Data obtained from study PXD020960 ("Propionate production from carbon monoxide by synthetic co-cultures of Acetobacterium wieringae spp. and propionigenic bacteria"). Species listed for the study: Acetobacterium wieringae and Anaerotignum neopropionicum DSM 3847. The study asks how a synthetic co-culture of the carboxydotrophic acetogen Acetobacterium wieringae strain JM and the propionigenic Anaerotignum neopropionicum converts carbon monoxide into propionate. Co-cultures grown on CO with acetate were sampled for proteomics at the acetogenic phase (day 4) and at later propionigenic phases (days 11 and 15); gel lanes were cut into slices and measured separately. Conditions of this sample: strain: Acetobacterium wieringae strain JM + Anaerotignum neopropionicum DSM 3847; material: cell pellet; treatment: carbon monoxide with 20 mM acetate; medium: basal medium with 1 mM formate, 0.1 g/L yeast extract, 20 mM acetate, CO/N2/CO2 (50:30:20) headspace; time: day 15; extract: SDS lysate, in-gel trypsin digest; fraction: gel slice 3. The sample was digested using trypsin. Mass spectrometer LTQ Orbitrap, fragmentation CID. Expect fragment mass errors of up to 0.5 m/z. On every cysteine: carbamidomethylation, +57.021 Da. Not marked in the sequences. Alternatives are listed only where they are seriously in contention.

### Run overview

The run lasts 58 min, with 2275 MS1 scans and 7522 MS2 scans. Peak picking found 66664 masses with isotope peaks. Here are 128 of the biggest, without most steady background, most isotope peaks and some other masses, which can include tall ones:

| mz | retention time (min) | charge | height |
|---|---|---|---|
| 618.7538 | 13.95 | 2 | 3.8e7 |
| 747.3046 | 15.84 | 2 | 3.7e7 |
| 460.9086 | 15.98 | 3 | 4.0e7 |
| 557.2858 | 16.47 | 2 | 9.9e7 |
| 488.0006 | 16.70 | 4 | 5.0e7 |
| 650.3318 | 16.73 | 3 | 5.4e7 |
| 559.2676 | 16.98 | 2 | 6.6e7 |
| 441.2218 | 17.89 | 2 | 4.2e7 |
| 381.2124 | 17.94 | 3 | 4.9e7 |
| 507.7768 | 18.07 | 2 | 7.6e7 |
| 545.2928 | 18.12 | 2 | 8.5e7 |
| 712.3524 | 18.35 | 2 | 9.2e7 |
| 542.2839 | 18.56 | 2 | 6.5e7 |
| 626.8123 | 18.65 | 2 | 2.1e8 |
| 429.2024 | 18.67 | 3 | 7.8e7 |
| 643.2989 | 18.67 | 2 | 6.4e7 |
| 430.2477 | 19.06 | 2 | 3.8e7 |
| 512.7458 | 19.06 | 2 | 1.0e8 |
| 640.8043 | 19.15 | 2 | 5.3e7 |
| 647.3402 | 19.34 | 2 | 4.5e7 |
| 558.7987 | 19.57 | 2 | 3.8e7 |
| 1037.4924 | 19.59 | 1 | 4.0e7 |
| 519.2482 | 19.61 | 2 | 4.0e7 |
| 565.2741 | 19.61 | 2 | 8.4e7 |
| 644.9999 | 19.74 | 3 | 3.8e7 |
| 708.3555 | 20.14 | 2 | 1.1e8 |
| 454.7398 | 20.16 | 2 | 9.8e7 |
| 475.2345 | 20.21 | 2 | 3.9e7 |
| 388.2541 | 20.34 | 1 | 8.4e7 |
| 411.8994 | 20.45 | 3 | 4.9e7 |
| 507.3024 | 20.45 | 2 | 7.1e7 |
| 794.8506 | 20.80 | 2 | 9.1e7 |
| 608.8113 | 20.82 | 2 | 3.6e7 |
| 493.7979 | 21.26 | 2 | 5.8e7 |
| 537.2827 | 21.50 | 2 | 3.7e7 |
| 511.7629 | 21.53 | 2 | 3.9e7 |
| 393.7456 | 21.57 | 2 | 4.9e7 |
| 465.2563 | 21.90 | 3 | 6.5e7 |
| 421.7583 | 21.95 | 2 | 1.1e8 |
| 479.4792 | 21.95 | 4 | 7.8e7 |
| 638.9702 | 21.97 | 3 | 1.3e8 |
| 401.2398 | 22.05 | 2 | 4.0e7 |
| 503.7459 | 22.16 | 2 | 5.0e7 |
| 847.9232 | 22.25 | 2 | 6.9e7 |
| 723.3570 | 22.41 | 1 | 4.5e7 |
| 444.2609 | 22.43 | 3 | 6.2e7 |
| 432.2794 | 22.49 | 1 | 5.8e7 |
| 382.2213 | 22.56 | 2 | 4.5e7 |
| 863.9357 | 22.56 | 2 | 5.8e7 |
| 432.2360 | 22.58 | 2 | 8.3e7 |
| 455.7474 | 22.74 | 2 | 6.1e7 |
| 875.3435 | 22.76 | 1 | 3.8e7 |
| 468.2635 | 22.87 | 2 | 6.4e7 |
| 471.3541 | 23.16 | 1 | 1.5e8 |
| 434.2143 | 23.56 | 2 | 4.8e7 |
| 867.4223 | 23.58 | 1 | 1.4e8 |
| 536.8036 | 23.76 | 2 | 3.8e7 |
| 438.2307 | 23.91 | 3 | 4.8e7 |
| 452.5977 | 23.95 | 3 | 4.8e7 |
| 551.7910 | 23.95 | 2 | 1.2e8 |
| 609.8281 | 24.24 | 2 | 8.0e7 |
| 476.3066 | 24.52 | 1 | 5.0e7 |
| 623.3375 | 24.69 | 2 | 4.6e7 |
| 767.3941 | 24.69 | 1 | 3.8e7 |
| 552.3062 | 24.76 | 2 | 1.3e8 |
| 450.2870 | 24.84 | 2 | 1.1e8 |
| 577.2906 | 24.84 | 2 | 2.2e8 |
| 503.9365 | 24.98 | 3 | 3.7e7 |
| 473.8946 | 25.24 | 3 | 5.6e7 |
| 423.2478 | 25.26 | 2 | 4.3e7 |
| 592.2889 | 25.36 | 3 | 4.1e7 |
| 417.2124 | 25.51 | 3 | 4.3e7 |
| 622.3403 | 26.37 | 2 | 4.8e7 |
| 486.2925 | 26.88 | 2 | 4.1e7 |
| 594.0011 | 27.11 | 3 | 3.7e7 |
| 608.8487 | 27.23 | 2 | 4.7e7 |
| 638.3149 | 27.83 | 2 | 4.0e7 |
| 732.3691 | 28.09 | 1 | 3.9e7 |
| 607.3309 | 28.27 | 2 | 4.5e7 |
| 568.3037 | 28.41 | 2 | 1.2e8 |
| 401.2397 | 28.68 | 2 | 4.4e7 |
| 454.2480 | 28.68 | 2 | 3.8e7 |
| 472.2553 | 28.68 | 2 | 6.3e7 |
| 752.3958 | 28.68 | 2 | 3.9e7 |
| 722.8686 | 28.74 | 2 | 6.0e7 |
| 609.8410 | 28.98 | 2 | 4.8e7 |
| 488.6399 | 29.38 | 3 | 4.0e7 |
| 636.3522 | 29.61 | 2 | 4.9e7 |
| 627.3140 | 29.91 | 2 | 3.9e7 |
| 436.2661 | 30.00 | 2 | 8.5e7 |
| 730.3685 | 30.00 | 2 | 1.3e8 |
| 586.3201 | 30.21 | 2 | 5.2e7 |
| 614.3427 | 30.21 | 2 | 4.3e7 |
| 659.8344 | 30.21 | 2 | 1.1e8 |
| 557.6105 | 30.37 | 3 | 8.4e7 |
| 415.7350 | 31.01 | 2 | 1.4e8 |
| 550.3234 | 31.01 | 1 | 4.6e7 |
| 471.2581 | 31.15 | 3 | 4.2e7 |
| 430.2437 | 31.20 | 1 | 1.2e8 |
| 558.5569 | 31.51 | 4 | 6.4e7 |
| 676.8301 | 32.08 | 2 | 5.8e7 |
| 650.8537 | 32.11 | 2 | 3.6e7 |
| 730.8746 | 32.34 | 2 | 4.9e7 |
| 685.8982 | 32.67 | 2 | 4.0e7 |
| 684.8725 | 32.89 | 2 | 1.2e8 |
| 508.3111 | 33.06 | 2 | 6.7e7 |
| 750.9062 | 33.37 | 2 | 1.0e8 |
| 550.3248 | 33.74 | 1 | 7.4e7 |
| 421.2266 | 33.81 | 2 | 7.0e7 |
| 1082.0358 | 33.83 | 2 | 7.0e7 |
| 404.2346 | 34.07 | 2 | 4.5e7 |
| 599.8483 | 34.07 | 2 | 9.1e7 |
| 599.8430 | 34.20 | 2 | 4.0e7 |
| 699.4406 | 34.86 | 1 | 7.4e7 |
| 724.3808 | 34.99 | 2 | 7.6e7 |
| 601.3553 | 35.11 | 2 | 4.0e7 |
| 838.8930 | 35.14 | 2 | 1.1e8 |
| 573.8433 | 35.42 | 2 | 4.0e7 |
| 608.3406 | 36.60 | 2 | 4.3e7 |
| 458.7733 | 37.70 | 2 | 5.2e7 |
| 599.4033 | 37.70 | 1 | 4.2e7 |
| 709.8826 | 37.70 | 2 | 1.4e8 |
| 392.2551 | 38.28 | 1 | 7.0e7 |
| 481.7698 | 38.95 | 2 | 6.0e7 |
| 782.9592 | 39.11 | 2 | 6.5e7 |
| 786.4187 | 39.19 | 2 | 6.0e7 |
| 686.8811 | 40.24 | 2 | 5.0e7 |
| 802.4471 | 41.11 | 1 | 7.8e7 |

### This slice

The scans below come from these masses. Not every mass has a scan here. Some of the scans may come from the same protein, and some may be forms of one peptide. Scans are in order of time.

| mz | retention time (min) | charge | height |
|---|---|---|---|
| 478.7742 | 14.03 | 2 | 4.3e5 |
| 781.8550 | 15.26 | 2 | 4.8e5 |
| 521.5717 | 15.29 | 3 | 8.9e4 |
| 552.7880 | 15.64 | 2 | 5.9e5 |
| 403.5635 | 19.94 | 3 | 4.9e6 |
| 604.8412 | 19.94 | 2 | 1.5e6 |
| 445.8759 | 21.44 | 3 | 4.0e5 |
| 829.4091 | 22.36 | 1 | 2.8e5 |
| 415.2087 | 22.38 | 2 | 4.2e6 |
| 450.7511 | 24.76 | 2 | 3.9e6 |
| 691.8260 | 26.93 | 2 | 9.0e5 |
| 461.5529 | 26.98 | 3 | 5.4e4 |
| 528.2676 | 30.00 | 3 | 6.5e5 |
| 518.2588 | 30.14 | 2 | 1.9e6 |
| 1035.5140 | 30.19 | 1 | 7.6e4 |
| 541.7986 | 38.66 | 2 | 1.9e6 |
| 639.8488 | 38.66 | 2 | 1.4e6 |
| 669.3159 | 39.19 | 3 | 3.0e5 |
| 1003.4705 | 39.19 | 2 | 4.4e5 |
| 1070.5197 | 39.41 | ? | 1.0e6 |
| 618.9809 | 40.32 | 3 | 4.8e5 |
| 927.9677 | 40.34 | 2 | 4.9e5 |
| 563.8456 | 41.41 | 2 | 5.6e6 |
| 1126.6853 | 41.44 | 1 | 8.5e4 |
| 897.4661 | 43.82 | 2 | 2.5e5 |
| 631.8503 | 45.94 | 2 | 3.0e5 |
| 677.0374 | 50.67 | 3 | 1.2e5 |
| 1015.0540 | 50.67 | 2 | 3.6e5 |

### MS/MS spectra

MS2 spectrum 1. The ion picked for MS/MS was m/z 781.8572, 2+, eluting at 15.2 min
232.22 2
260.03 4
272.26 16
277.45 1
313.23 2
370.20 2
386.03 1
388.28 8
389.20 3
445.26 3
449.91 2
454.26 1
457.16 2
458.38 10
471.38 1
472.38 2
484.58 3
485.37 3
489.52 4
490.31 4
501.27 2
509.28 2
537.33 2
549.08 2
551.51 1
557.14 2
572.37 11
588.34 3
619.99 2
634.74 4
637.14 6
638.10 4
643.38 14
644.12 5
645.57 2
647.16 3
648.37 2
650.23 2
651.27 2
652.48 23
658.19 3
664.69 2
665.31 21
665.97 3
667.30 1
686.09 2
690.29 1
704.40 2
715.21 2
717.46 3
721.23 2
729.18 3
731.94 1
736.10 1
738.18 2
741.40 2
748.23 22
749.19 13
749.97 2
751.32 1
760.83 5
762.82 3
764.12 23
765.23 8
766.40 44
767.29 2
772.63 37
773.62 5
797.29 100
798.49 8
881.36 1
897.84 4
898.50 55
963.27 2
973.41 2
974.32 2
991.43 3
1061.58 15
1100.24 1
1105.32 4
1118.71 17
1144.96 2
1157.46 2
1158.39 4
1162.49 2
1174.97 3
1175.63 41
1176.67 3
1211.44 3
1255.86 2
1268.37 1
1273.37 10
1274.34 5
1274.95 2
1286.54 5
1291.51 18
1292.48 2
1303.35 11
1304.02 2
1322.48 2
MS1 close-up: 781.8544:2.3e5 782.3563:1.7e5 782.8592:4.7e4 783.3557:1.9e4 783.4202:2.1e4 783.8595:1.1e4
Proposed sequence: CVQGGYTPQNGEPR
Estimated confidence: near certain, 99%
Fragment assignments:
- y2, 272.26
- y4, 458.38
- y5, 572.37
- y7, 797.29
- y8, 898.50
- y9, 1061.58
- y10, 1118.71
- y11, 1175.63
- y11++, 588.34
- y12++, 652.48
- b3, 388.28
- b4, 445.26
- b6, 665.31
- b7, 766.40
- b9, 991.43
- b12, 1291.51
- y12-H2O++, 643.38
- b9-H2O, 973.41
- a2, 232.22
- parent-H2O++, 772.63
- b7 iso1, 767.29
- y7 iso1, 798.49
- y11 iso1, 1176.67
- b12 iso1, 1292.48

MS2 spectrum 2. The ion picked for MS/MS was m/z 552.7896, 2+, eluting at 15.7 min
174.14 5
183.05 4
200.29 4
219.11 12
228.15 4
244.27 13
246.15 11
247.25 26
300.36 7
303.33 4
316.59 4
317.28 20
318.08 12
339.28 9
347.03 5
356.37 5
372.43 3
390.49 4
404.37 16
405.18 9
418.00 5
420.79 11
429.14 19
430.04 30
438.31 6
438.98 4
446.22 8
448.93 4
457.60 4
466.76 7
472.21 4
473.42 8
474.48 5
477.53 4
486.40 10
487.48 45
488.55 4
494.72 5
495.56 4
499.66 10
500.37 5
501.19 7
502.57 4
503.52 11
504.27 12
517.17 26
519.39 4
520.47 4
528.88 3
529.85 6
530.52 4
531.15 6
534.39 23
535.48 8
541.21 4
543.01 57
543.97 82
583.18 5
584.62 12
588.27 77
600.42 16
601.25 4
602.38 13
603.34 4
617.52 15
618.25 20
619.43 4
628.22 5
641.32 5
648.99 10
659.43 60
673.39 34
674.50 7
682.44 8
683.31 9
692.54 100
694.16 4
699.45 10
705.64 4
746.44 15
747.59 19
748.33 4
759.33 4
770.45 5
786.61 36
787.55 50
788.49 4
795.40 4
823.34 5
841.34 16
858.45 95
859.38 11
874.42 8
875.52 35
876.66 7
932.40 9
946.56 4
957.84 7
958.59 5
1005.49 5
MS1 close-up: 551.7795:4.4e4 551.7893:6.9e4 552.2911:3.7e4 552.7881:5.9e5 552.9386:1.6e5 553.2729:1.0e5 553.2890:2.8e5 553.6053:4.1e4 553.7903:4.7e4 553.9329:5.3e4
Proposed sequence: VFAQATPNEK
Estimated confidence: near certain, 99%
Fragment assignments:
- y4, 487.48
- y5, 588.27
- y6, 659.43
- y7, 787.55
- y8, 858.45
- y8++, 430.04
- y9, 1005.49
- y9++, 503.52
- b2, 247.25
- b4, 446.22
- b5, 517.17
- b6, 618.25
- y6-H2O, 641.32
- y7-NH3, 770.45
- b3-H2O, 300.36
- b4-NH3, 429.14
- b5-NH3, 500.37
- b6-H2O, 600.42
- a2, 219.11
- parent-H2O++, 543.97
- y4 iso1, 488.55
- b6 iso1, 619.43
- y7 iso1, 788.49
- y8 iso1, 859.38

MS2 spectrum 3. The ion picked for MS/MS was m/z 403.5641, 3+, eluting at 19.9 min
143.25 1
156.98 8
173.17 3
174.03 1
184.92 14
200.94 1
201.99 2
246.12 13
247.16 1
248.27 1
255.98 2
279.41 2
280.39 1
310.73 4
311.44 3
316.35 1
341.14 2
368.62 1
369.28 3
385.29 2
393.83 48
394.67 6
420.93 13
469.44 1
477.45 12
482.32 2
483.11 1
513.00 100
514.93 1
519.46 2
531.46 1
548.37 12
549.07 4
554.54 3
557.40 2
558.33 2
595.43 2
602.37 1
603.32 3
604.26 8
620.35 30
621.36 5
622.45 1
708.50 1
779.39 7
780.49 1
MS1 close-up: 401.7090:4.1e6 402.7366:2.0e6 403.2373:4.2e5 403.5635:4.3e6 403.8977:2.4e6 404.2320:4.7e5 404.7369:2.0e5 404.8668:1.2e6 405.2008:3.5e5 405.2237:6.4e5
Proposed sequence: LAAIATHVADAR
Estimated confidence: near certain, 99%
Fragment assignments:
- y2, 246.12
- y8++, 420.93
- y9++, 477.45
- y10++, 513.00
- y11++, 548.37
- b2, 184.92
- b3, 255.98
- b4, 369.28
- b10++, 482.32

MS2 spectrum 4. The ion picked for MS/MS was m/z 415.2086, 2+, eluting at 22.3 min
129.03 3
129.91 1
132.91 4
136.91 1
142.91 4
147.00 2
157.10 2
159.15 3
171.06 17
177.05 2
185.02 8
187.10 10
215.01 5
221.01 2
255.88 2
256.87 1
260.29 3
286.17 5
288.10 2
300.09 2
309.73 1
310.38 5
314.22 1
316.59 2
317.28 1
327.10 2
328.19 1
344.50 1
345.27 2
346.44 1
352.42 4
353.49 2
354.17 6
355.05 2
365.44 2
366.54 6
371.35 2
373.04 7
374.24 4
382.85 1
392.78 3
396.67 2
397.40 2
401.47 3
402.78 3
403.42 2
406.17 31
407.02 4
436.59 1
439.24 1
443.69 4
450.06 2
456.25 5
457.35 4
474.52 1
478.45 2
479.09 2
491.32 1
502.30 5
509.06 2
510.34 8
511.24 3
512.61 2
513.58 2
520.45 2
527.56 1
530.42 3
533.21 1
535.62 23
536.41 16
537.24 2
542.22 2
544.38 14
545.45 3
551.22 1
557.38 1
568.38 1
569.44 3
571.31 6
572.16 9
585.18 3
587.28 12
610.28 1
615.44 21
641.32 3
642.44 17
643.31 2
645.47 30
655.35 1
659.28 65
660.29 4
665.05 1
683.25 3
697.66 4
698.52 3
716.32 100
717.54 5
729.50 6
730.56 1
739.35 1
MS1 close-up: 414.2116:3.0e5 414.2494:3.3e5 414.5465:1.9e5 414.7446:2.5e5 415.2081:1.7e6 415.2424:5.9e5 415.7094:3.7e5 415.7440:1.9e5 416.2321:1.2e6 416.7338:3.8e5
Proposed sequence: LGDSFYK
Estimated confidence: near certain, 99%
Fragment assignments:
- y4, 544.38
- y5, 659.28
- y6, 716.32
- b2, 171.06
- b3, 286.17
- b6, 683.25
- y5-H2O, 641.32
- b5-H2O, 502.30
- parent-H2O++, 406.17
- y4 iso1, 545.45
- y5 iso1, 660.29

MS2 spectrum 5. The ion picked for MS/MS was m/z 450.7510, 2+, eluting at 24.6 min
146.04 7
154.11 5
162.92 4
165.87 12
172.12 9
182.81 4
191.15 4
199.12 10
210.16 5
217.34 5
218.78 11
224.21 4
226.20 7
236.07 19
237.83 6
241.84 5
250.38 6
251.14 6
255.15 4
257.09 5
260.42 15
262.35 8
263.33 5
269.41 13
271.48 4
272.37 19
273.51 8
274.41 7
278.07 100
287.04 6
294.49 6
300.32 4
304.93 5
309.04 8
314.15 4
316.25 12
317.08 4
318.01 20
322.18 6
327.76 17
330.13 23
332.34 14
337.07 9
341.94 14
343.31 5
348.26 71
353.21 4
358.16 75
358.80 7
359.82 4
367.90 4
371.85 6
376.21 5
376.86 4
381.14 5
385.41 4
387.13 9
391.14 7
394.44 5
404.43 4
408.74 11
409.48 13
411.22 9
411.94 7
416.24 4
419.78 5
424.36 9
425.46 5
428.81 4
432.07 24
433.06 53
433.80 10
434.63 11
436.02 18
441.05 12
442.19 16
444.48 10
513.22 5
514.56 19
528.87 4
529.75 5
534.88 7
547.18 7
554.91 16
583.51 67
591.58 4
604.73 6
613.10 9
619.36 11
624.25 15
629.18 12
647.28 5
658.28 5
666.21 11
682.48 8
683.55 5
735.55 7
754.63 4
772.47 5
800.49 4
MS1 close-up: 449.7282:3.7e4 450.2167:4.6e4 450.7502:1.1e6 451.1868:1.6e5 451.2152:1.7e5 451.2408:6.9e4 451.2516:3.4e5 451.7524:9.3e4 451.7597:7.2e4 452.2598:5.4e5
Proposed sequence: none found

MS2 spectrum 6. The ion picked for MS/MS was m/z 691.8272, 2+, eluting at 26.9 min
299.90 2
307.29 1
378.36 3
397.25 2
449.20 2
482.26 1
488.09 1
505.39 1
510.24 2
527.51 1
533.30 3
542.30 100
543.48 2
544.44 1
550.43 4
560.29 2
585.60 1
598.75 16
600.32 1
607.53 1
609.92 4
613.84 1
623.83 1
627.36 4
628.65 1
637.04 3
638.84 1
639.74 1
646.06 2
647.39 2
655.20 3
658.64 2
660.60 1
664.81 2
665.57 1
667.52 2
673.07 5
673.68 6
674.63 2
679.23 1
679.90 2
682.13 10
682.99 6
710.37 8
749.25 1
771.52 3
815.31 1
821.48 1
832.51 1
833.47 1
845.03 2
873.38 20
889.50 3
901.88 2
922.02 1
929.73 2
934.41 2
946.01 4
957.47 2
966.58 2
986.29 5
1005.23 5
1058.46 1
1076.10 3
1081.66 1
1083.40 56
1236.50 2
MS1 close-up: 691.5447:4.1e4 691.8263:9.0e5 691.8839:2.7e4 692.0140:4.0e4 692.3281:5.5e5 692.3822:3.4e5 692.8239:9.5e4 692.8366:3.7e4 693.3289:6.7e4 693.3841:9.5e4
Proposed sequence: ADIPIYCTAACK
Estimated confidence: near certain, 99%
Fragment assignments:
- y3, 378.36
- y5, 550.43
- y6, 710.37
- y7, 873.38
- y8, 986.29
- y9, 1083.40
- y9++, 542.30
- y10++, 598.75
- b5, 510.24
- b8, 934.41
- b9, 1005.23
- b11, 1236.50
- b6-H2O, 655.20

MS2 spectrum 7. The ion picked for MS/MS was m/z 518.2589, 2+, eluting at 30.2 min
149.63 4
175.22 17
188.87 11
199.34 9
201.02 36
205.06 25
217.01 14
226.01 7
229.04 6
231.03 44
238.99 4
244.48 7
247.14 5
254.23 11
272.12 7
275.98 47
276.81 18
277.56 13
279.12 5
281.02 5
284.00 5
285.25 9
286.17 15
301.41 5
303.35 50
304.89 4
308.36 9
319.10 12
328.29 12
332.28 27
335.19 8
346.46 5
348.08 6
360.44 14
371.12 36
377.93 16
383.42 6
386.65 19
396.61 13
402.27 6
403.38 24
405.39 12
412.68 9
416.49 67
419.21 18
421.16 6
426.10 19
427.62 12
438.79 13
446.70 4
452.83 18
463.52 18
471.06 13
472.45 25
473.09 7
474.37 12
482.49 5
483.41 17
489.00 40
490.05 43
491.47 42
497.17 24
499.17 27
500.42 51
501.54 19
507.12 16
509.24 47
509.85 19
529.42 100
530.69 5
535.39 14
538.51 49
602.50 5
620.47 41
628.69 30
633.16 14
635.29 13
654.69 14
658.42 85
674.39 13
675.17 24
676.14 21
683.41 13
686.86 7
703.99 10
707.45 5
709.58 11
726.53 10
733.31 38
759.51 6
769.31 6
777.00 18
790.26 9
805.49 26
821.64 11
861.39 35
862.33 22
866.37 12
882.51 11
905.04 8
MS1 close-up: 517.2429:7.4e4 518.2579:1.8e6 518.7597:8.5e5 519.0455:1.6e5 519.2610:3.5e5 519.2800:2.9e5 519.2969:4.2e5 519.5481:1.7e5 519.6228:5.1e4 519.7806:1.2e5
Proposed sequence: DDFEIIQR
Estimated confidence: near certain, 99%
Fragment assignments:
- y1, 175.22
- y2, 303.35
- y3, 416.49
- y4, 529.42
- y5, 658.42
- y6, 805.49
- y6++, 403.38
- b2, 231.03
- b4, 507.12
- b5, 620.47
- b6, 733.31
- b7, 861.39
- y2-H2O, 285.25
- y2-NH3, 286.17
- parent-H2O++, 509.24
- b7 iso1, 862.33

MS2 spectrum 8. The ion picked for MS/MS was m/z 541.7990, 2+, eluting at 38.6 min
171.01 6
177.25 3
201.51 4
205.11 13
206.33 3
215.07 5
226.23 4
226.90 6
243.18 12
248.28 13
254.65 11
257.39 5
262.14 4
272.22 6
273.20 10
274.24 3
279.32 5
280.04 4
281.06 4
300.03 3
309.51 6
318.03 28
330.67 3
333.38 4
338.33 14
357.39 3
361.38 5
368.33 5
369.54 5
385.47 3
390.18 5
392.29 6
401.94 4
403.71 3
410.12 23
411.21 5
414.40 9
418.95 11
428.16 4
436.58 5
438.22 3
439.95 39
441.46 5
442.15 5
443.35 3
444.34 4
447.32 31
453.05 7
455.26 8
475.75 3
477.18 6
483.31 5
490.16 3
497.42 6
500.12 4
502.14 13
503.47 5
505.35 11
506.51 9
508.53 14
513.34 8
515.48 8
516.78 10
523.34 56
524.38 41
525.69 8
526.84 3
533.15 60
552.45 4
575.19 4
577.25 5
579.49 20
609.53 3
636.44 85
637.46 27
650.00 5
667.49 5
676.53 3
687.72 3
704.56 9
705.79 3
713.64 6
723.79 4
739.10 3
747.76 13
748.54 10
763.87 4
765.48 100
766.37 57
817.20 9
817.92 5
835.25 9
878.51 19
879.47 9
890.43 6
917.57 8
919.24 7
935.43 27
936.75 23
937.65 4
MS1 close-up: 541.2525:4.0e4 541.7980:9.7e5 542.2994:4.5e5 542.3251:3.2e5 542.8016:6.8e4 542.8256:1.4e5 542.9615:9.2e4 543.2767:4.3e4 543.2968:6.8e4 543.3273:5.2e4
Proposed sequence: FGLEGAFITK
Estimated confidence: near certain, 99%
Fragment assignments:
- y2, 248.28
- y3, 361.38
- y4, 508.53
- y5, 579.49
- y6, 636.44
- y7, 765.48
- y8, 878.51
- y8++, 439.95
- y9, 935.43
- b2, 205.11
- b3, 318.03
- b4, 447.32
- b9, 936.75
- y9-H2O, 917.57
- a2, 177.25
- parent-H2O++, 533.15
- y6 iso1, 637.46
- y7 iso1, 766.37
- y8 iso1, 879.47
- b9 iso1, 937.65

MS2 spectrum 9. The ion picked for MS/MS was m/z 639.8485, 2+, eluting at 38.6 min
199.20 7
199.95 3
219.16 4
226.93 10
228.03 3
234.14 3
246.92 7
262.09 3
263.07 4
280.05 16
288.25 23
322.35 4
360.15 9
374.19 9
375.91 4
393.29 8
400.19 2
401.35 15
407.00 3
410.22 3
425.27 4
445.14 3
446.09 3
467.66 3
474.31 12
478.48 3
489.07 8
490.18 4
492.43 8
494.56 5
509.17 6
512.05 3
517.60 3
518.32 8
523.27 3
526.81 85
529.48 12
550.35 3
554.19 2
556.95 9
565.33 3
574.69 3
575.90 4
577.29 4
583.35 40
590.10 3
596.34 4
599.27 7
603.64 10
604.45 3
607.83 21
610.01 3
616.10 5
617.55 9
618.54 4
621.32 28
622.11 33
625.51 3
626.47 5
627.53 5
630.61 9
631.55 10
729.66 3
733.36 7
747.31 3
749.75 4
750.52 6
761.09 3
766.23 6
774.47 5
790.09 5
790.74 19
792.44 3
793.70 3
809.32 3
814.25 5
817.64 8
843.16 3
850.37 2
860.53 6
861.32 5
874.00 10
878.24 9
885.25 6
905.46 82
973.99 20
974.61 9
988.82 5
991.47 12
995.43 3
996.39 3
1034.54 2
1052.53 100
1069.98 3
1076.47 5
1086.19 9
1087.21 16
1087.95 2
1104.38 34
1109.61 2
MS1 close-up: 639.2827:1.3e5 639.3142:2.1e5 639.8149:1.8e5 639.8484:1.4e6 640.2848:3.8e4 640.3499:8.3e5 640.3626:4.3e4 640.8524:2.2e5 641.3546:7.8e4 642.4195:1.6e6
Proposed sequence: ILM[Oxidation]DFNQLIR
Estimated confidence: near certain, 99%
Fragment assignments:
- y2, 288.25
- y3, 401.35
- y4, 529.48
- y7, 905.46
- y8, 1052.53
- y8++, 526.81
- y9++, 583.35
- b2, 226.93
- b3, 374.19
- b4, 489.07
- b7, 878.24
- b8, 991.47
- b9, 1104.38
- y8-H2O, 1034.54
- b6-NH3, 733.36
- a2, 199.20
- parent-H2O++, 630.61

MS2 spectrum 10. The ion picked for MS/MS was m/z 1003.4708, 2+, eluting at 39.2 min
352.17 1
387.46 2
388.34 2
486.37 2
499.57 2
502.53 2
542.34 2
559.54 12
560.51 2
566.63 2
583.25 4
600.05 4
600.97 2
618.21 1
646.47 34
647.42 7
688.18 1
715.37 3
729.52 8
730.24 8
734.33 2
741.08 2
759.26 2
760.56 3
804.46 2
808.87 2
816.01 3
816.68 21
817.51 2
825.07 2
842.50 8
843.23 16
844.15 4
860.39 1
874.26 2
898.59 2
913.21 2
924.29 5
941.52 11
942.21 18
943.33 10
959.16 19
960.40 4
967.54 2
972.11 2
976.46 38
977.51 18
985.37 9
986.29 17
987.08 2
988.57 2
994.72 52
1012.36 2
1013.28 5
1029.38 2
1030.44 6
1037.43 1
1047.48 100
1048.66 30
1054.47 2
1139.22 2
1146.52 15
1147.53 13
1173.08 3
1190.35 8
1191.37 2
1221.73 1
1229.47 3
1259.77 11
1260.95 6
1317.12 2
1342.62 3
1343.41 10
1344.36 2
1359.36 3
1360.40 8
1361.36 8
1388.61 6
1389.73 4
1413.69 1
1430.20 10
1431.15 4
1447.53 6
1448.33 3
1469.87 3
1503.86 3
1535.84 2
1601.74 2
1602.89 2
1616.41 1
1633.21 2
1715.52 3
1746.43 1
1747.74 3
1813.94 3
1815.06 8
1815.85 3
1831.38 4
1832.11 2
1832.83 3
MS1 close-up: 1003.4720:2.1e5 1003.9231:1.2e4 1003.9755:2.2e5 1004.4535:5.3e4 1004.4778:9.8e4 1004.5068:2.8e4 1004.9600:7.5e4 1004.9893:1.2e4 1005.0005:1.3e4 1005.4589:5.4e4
Proposed sequence: QMNEDELVACGISGDLVR
Estimated confidence: near certain, 99%
Fragment assignments:
- y3, 387.46
- y5, 559.54
- y6, 646.47
- y7, 759.26
- y9, 976.46
- y10, 1047.48
- y11, 1146.52
- y12, 1259.77
- y13, 1388.61
- y14, 1503.86
- b8, 959.16
- b10, 1190.35
- b12, 1360.40
- b13, 1447.53
- b5-H2O, 600.05
- b6-NH3, 730.24
- b7-H2O, 842.50
- b7-NH3, 843.23
- b8-H2O, 941.52
- b8-NH3, 942.21
- b9-NH3, 1013.28
- b11-H2O, 1229.47
- b12-H2O, 1342.62
- b12-NH3, 1343.41
- b15-H2O, 1601.74
- b17-H2O, 1813.94
- y8 or y15++, 816.68
- parent-H2O++, 994.72
- y5 iso1, 560.51
- b5-H2O iso1, 600.97
- y6 iso1, 647.42
- b7-NH3 iso1, 844.15
- b8-NH3 iso1, 943.33
- y9 iso1, 977.51
- y10 iso1, 1048.66
- y11 iso1, 1147.53
- b10 iso1, 1191.37
- y12 iso1, 1260.95
- b12-NH3 iso1, 1344.36
- y13 iso1, 1389.73
- b13 iso1, 1448.33
- b15-H2O iso1, 1602.89

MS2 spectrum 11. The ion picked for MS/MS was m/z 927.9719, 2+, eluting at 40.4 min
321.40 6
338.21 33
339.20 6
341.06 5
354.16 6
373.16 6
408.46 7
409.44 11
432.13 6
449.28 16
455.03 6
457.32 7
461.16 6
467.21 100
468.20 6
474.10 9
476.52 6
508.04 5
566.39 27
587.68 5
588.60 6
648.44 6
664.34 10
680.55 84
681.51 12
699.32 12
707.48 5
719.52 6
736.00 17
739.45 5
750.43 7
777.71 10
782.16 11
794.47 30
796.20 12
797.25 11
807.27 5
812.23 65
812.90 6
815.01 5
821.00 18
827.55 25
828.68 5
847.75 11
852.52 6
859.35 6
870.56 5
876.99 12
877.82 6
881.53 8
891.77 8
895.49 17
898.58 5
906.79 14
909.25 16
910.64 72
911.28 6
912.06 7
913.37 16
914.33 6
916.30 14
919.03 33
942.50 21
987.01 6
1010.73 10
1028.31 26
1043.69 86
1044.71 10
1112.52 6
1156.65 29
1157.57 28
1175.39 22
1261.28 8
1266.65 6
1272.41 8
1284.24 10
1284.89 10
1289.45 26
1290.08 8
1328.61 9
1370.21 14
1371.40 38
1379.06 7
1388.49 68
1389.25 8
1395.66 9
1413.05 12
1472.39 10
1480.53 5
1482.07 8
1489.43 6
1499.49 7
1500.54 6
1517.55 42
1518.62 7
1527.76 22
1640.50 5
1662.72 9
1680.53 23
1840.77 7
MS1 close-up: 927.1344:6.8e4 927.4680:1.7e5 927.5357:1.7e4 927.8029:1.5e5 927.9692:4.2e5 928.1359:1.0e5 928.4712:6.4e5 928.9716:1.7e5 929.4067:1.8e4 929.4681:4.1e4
Proposed sequence: TIIDQQLTDFNVEYR
Estimated confidence: near certain, 99%
Fragment assignments:
- y2, 338.21
- y3, 467.21
- y4, 566.39
- y5, 680.55
- y6, 827.55
- y7, 942.50
- y8, 1043.69
- y9, 1156.65
- y12, 1527.76
- y13++, 821.00
- b6, 699.32
- b8, 913.37
- b9, 1028.31
- b10, 1175.39
- b11, 1289.45
- b12, 1388.49
- b13, 1517.55
- y3-H2O, 449.28
- y10-H2O, 1266.65
- y11-NH3, 1395.66
- b7-H2O, 794.47
- b8-H2O, 895.49
- b14-H2O, 1662.72
- b7 or y13-H2O++, 812.23
- parent-H2O++, 919.03
- y3 iso1, 468.20
- y6 iso1, 828.68
- b8 iso1, 914.33
- y8 iso1, 1044.71
- b13 iso1, 1518.62

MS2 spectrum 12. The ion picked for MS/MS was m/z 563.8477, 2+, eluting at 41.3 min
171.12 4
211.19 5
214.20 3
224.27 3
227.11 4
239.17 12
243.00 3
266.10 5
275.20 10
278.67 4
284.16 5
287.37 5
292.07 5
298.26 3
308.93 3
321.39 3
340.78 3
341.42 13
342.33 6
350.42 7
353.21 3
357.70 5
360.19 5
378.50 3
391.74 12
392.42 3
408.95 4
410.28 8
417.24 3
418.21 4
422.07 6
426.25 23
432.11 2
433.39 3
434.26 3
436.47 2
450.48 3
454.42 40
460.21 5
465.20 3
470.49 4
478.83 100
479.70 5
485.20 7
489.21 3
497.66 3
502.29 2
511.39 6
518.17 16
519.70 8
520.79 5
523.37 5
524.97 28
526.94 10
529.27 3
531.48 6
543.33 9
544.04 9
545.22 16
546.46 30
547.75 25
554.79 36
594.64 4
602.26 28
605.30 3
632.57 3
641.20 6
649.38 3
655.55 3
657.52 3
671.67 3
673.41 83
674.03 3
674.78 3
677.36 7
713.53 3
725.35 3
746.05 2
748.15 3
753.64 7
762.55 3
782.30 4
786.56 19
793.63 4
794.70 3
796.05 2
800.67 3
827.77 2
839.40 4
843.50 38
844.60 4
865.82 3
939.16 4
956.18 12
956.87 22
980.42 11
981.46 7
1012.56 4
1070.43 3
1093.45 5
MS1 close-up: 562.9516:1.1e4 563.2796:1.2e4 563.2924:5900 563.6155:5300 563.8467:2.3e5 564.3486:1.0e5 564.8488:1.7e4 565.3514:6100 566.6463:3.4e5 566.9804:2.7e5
Proposed sequence: AVLGLADLNLK
Estimated confidence: near certain, 99%
Fragment assignments:
- y5, 602.26
- y6, 673.41
- y7, 786.56
- y8, 843.50
- y9, 956.87
- y9++, 478.83
- b2, 171.12
- b3, 284.16
- b4, 341.42
- b5, 454.42
- b10, 980.42
- a5, 426.25
- parent-H2O++, 554.79
- y8 iso1, 844.60
- b10 iso1, 981.46

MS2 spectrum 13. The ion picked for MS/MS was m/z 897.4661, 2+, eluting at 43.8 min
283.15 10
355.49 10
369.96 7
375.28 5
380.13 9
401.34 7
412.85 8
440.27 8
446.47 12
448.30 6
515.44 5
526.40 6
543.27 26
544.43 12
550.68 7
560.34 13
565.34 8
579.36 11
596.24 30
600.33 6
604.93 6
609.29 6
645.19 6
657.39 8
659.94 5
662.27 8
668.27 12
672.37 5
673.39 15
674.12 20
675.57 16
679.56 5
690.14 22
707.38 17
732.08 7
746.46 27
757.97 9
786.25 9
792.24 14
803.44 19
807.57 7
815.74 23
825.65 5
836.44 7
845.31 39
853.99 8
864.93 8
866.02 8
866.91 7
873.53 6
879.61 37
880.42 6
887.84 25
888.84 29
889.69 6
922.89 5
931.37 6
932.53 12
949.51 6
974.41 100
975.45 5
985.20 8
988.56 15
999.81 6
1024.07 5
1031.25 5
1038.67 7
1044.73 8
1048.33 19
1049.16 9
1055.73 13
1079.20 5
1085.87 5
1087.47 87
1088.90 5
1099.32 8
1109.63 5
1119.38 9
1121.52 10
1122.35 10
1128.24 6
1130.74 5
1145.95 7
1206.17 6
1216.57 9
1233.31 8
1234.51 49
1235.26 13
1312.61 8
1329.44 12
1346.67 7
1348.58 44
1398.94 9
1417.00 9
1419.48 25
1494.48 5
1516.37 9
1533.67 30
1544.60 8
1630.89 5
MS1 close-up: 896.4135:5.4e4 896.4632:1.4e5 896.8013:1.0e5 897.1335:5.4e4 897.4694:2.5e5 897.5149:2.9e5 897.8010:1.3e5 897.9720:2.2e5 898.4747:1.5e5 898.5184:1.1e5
Proposed sequence: YPNANFIEVANLSTLK
Estimated confidence: very likely, 90%
Fragment assignments:
- y4, 448.30
- y7, 746.46
- y8, 845.31
- y9, 974.41
- y10, 1087.47
- y11, 1234.51
- y12, 1348.58
- y13, 1419.48
- y14, 1533.67
- y15++, 815.74
- b5, 560.34
- b6, 707.38
- b9, 1048.33
- b10, 1119.38
- b11, 1233.31
- b12, 1346.67
- y6-H2O, 657.39
- b6-NH3, 690.14
- b8-H2O, 931.37
- b9-NH3, 1031.25
- b12-NH3, 1329.44
- a7, 792.24
- y5-H2O or b5-NH3, 543.27
- y11-H2O or b11-NH3, 1216.57
- y9 iso1, 975.45
- b9 iso1, 1049.16

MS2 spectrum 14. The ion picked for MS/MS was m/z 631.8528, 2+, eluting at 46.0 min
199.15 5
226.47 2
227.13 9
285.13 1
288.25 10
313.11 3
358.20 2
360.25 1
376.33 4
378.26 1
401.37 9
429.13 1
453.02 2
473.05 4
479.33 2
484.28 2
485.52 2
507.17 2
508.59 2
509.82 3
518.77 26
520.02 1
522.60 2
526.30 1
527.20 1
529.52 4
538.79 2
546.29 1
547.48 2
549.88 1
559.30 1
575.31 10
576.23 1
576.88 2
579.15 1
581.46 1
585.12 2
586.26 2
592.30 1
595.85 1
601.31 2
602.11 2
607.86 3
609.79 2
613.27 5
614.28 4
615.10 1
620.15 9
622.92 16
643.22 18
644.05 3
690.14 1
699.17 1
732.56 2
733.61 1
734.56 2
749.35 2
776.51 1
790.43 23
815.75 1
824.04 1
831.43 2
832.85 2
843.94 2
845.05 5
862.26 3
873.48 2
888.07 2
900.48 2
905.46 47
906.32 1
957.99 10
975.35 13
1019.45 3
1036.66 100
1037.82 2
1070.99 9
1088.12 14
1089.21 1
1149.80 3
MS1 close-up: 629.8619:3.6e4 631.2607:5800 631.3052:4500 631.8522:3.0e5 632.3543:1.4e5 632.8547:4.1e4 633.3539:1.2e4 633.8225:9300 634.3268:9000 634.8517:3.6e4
Relative to scan 9, the neutral mass is about 15.99 Da lighter. The peaks in common include scan 9's b2, y2, y3, y4 and y7. Shifted by that mass: scan 9's b3 to 358.20, b4 to 473.05, b7 to 862.26, b8 to 975.35, y8 to 1036.66.
Proposed sequence: ILMDFNQLIR
Estimated confidence: near certain, 99%
Fragment assignments:
- y2, 288.25
- y3, 401.37
- y4, 529.52
- y5, 643.22
- y6, 790.43
- y7, 905.46
- y8, 1036.66
- y8++, 518.77
- y9++, 575.31
- b2, 227.13
- b3, 358.20
- b4, 473.05
- b5, 620.15
- b7, 862.26
- b8, 975.35
- y8-NH3, 1019.45
- y8-H2O++, 509.82
- a2, 199.15
- parent-H2O++, 622.92
- y5 iso1, 644.05
- y7 iso1, 906.32
- y8 iso1, 1037.82

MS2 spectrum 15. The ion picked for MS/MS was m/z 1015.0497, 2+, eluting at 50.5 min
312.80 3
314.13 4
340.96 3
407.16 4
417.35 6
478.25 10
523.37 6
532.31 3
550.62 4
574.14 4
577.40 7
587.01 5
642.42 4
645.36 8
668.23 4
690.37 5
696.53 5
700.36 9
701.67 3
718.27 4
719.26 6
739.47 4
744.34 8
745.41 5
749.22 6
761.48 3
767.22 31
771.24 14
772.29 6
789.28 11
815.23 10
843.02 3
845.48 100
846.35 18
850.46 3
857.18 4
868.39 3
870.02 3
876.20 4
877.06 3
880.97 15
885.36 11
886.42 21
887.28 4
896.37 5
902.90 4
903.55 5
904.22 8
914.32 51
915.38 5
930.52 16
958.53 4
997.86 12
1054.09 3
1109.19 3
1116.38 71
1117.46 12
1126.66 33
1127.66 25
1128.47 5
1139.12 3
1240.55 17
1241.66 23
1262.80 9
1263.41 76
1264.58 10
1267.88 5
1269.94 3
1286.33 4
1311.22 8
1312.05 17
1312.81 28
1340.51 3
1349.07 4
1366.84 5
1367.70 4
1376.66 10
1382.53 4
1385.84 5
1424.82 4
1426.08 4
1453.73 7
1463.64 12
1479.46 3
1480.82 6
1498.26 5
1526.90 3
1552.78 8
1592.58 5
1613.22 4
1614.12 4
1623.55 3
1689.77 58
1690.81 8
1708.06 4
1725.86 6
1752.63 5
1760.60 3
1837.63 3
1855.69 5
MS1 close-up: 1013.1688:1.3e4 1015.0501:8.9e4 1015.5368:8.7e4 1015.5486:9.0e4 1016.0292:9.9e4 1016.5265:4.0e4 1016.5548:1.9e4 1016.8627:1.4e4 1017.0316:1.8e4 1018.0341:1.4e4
Proposed sequence: AVFGETIANPALTVLDIER
Estimated confidence: near certain, 99%
Fragment assignments:
- y3, 417.35
- y4, 532.31
- y5, 645.36
- y6, 744.34
- y7, 845.48
- y8, 958.53
- y10, 1126.66
- y11, 1240.55
- y13, 1424.82
- b7, 718.27
- b8, 789.28
- b9, 903.55
- b17, 1725.86
- b7-H2O, 700.36
- b8-H2O, 771.24
- b9-H2O, 885.36
- b9-NH3, 886.42
- b14-H2O, 1366.84
- b15-NH3, 1480.82
- b17-H2O, 1708.06
- a6, 577.40
- a7, 690.37
- a8, 761.48
- b8-H2O iso1, 772.29
- y7 iso1, 846.35
- b9-NH3 iso1, 887.28
- y10 iso1, 1127.66

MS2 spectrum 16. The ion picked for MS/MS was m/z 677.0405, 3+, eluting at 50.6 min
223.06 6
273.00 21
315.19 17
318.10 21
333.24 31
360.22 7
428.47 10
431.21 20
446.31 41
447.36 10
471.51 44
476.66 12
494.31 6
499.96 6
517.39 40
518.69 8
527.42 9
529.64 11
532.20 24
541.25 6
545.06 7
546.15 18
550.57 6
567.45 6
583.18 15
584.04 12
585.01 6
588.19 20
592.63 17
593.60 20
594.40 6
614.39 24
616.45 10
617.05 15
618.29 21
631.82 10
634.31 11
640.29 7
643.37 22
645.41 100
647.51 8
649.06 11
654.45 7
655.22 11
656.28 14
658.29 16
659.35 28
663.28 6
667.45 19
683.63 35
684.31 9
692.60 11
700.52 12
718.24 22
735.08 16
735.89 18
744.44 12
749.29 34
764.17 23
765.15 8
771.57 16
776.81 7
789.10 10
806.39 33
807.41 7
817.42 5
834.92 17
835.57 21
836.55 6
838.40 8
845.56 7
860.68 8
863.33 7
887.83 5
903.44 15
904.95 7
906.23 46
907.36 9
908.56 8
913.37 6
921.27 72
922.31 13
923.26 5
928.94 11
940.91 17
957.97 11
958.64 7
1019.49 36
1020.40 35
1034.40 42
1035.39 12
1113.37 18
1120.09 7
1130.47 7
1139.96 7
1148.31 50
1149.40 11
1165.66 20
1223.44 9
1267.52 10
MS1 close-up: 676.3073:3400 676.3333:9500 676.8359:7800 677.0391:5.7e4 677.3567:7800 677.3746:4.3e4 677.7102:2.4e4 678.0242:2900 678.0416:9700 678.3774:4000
The same neutral mass as scan 15, in a different charge state and at about the same time. Shared peaks include scan 15's b7, b9, y4, y5, y6, y7 and y8.
Proposed sequence: AVFGETIANPALTVLDIER
Estimated confidence: near certain, 99%
Fragment assignments:
- y4, 532.20
- y5, 645.41
- y6, 744.44
- y7, 845.56
- y8, 958.64
- y12++, 656.28
- b3, 318.10
- b7, 718.24
- b9, 903.44
- b12++, 592.63
- b13++, 643.37
- b15++, 749.29
- b17++, 863.33
- b11-H2O++, 527.42
- b13-H2O++, 634.31

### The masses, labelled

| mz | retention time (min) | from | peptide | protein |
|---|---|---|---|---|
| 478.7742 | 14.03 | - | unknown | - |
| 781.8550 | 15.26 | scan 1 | CVQGGYTPQNGEPR | Methionine gamma-lyase (A0A136WFP8) |
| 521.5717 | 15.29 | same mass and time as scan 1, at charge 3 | CVQGGYTPQNGEPR | Methionine gamma-lyase (A0A136WFP8) |
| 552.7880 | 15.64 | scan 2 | VFAQATPNEK | norV |
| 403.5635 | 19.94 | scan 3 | LAAIATHVADAR | Methionine gamma-lyase (A0A136WFP8) |
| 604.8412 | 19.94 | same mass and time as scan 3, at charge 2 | LAAIATHVADAR | Methionine gamma-lyase (A0A136WFP8) |
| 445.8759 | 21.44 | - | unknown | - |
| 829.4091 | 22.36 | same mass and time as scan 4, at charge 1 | LGDSFYK | Beta-lactamase superfamily domain protein (A0A1F2PFC3) |
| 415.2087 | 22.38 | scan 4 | LGDSFYK | Beta-lactamase superfamily domain protein (A0A1F2PFC3) |
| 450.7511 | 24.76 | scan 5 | unknown | - |
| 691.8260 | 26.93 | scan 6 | ADIPIYCTAACK | norV |
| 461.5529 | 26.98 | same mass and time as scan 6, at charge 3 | ADIPIYCTAACK | norV |
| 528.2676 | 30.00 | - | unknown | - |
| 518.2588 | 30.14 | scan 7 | DDFEIIQR | Beta-lactamase superfamily domain protein (A0A1F2PFC3) |
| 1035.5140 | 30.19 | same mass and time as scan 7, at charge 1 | DDFEIIQR | Beta-lactamase superfamily domain protein (A0A1F2PFC3) |
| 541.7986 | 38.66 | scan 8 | FGLEGAFITK | Methionine gamma-lyase (A0A136WFP8) |
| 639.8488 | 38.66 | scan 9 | ILM[Oxidation]DFNQLIR | V-ATPase E-subunit VatE (A0A1F2PLC3) |
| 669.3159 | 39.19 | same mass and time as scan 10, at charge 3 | QMNEDELVACGISGDLVR | Methionine gamma-lyase (A0A136WFP8) |
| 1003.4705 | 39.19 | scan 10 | QMNEDELVACGISGDLVR | Methionine gamma-lyase (A0A136WFP8) |
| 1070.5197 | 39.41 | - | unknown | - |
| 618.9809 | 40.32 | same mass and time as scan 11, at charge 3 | TIIDQQLTDFNVEYR | V-ATPase E-subunit VatE (A0A1F2PLC3) |
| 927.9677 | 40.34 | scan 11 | TIIDQQLTDFNVEYR | V-ATPase E-subunit VatE (A0A1F2PLC3) |
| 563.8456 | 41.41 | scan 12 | AVLGLADLNLK | norV |
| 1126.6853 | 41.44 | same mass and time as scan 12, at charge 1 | AVLGLADLNLK | norV |
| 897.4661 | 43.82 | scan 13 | YPNANFIEVANLSTLK | norV |
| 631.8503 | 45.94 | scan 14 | ILMDFNQLIR | V-ATPase E-subunit VatE (A0A1F2PLC3) |
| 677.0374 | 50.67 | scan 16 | AVFGETIANPALTVLDIER | Methionine gamma-lyase (A0A136WFP8) |
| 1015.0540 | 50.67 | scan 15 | AVFGETIANPALTVLDIER | Methionine gamma-lyase (A0A136WFP8) |

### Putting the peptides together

- Scans 1, 3, 8, 10, 15 and 16: 5 peptides of Methionine gamma-lyase (mdeA_1, A0A136WFP8, Anaerotignum neopropionicum). These scans cover residues 11-24, 150-168, 255-264, 365-376 and 389-406 of its 428 residues.
- Scans 2, 6, 12 and 13: 4 peptides of Anaerobic nitric oxide reductase flavorubredoxin (norV, A0A136WGR4, Anaerotignum neopropionicum). These scans cover residues 86-97, 104-119, 185-194 and 196-206 of its 234 residues.
- Scans 4 and 7: 2 peptides of Beta-lactamase superfamily domain protein (ACWI_28220, A0A1F2PFC3, Acetobacterium wieringae). These scans cover residues 168-174 and 195-202 of its 232 residues.
- Scans 9, 11 and 14: 2 peptides of V-ATPase E-subunit VatE (atpE_1, A0A1F2PLC3, Acetobacterium wieringae). These scans cover residues 86-95 and 142-156 of its 205 residues.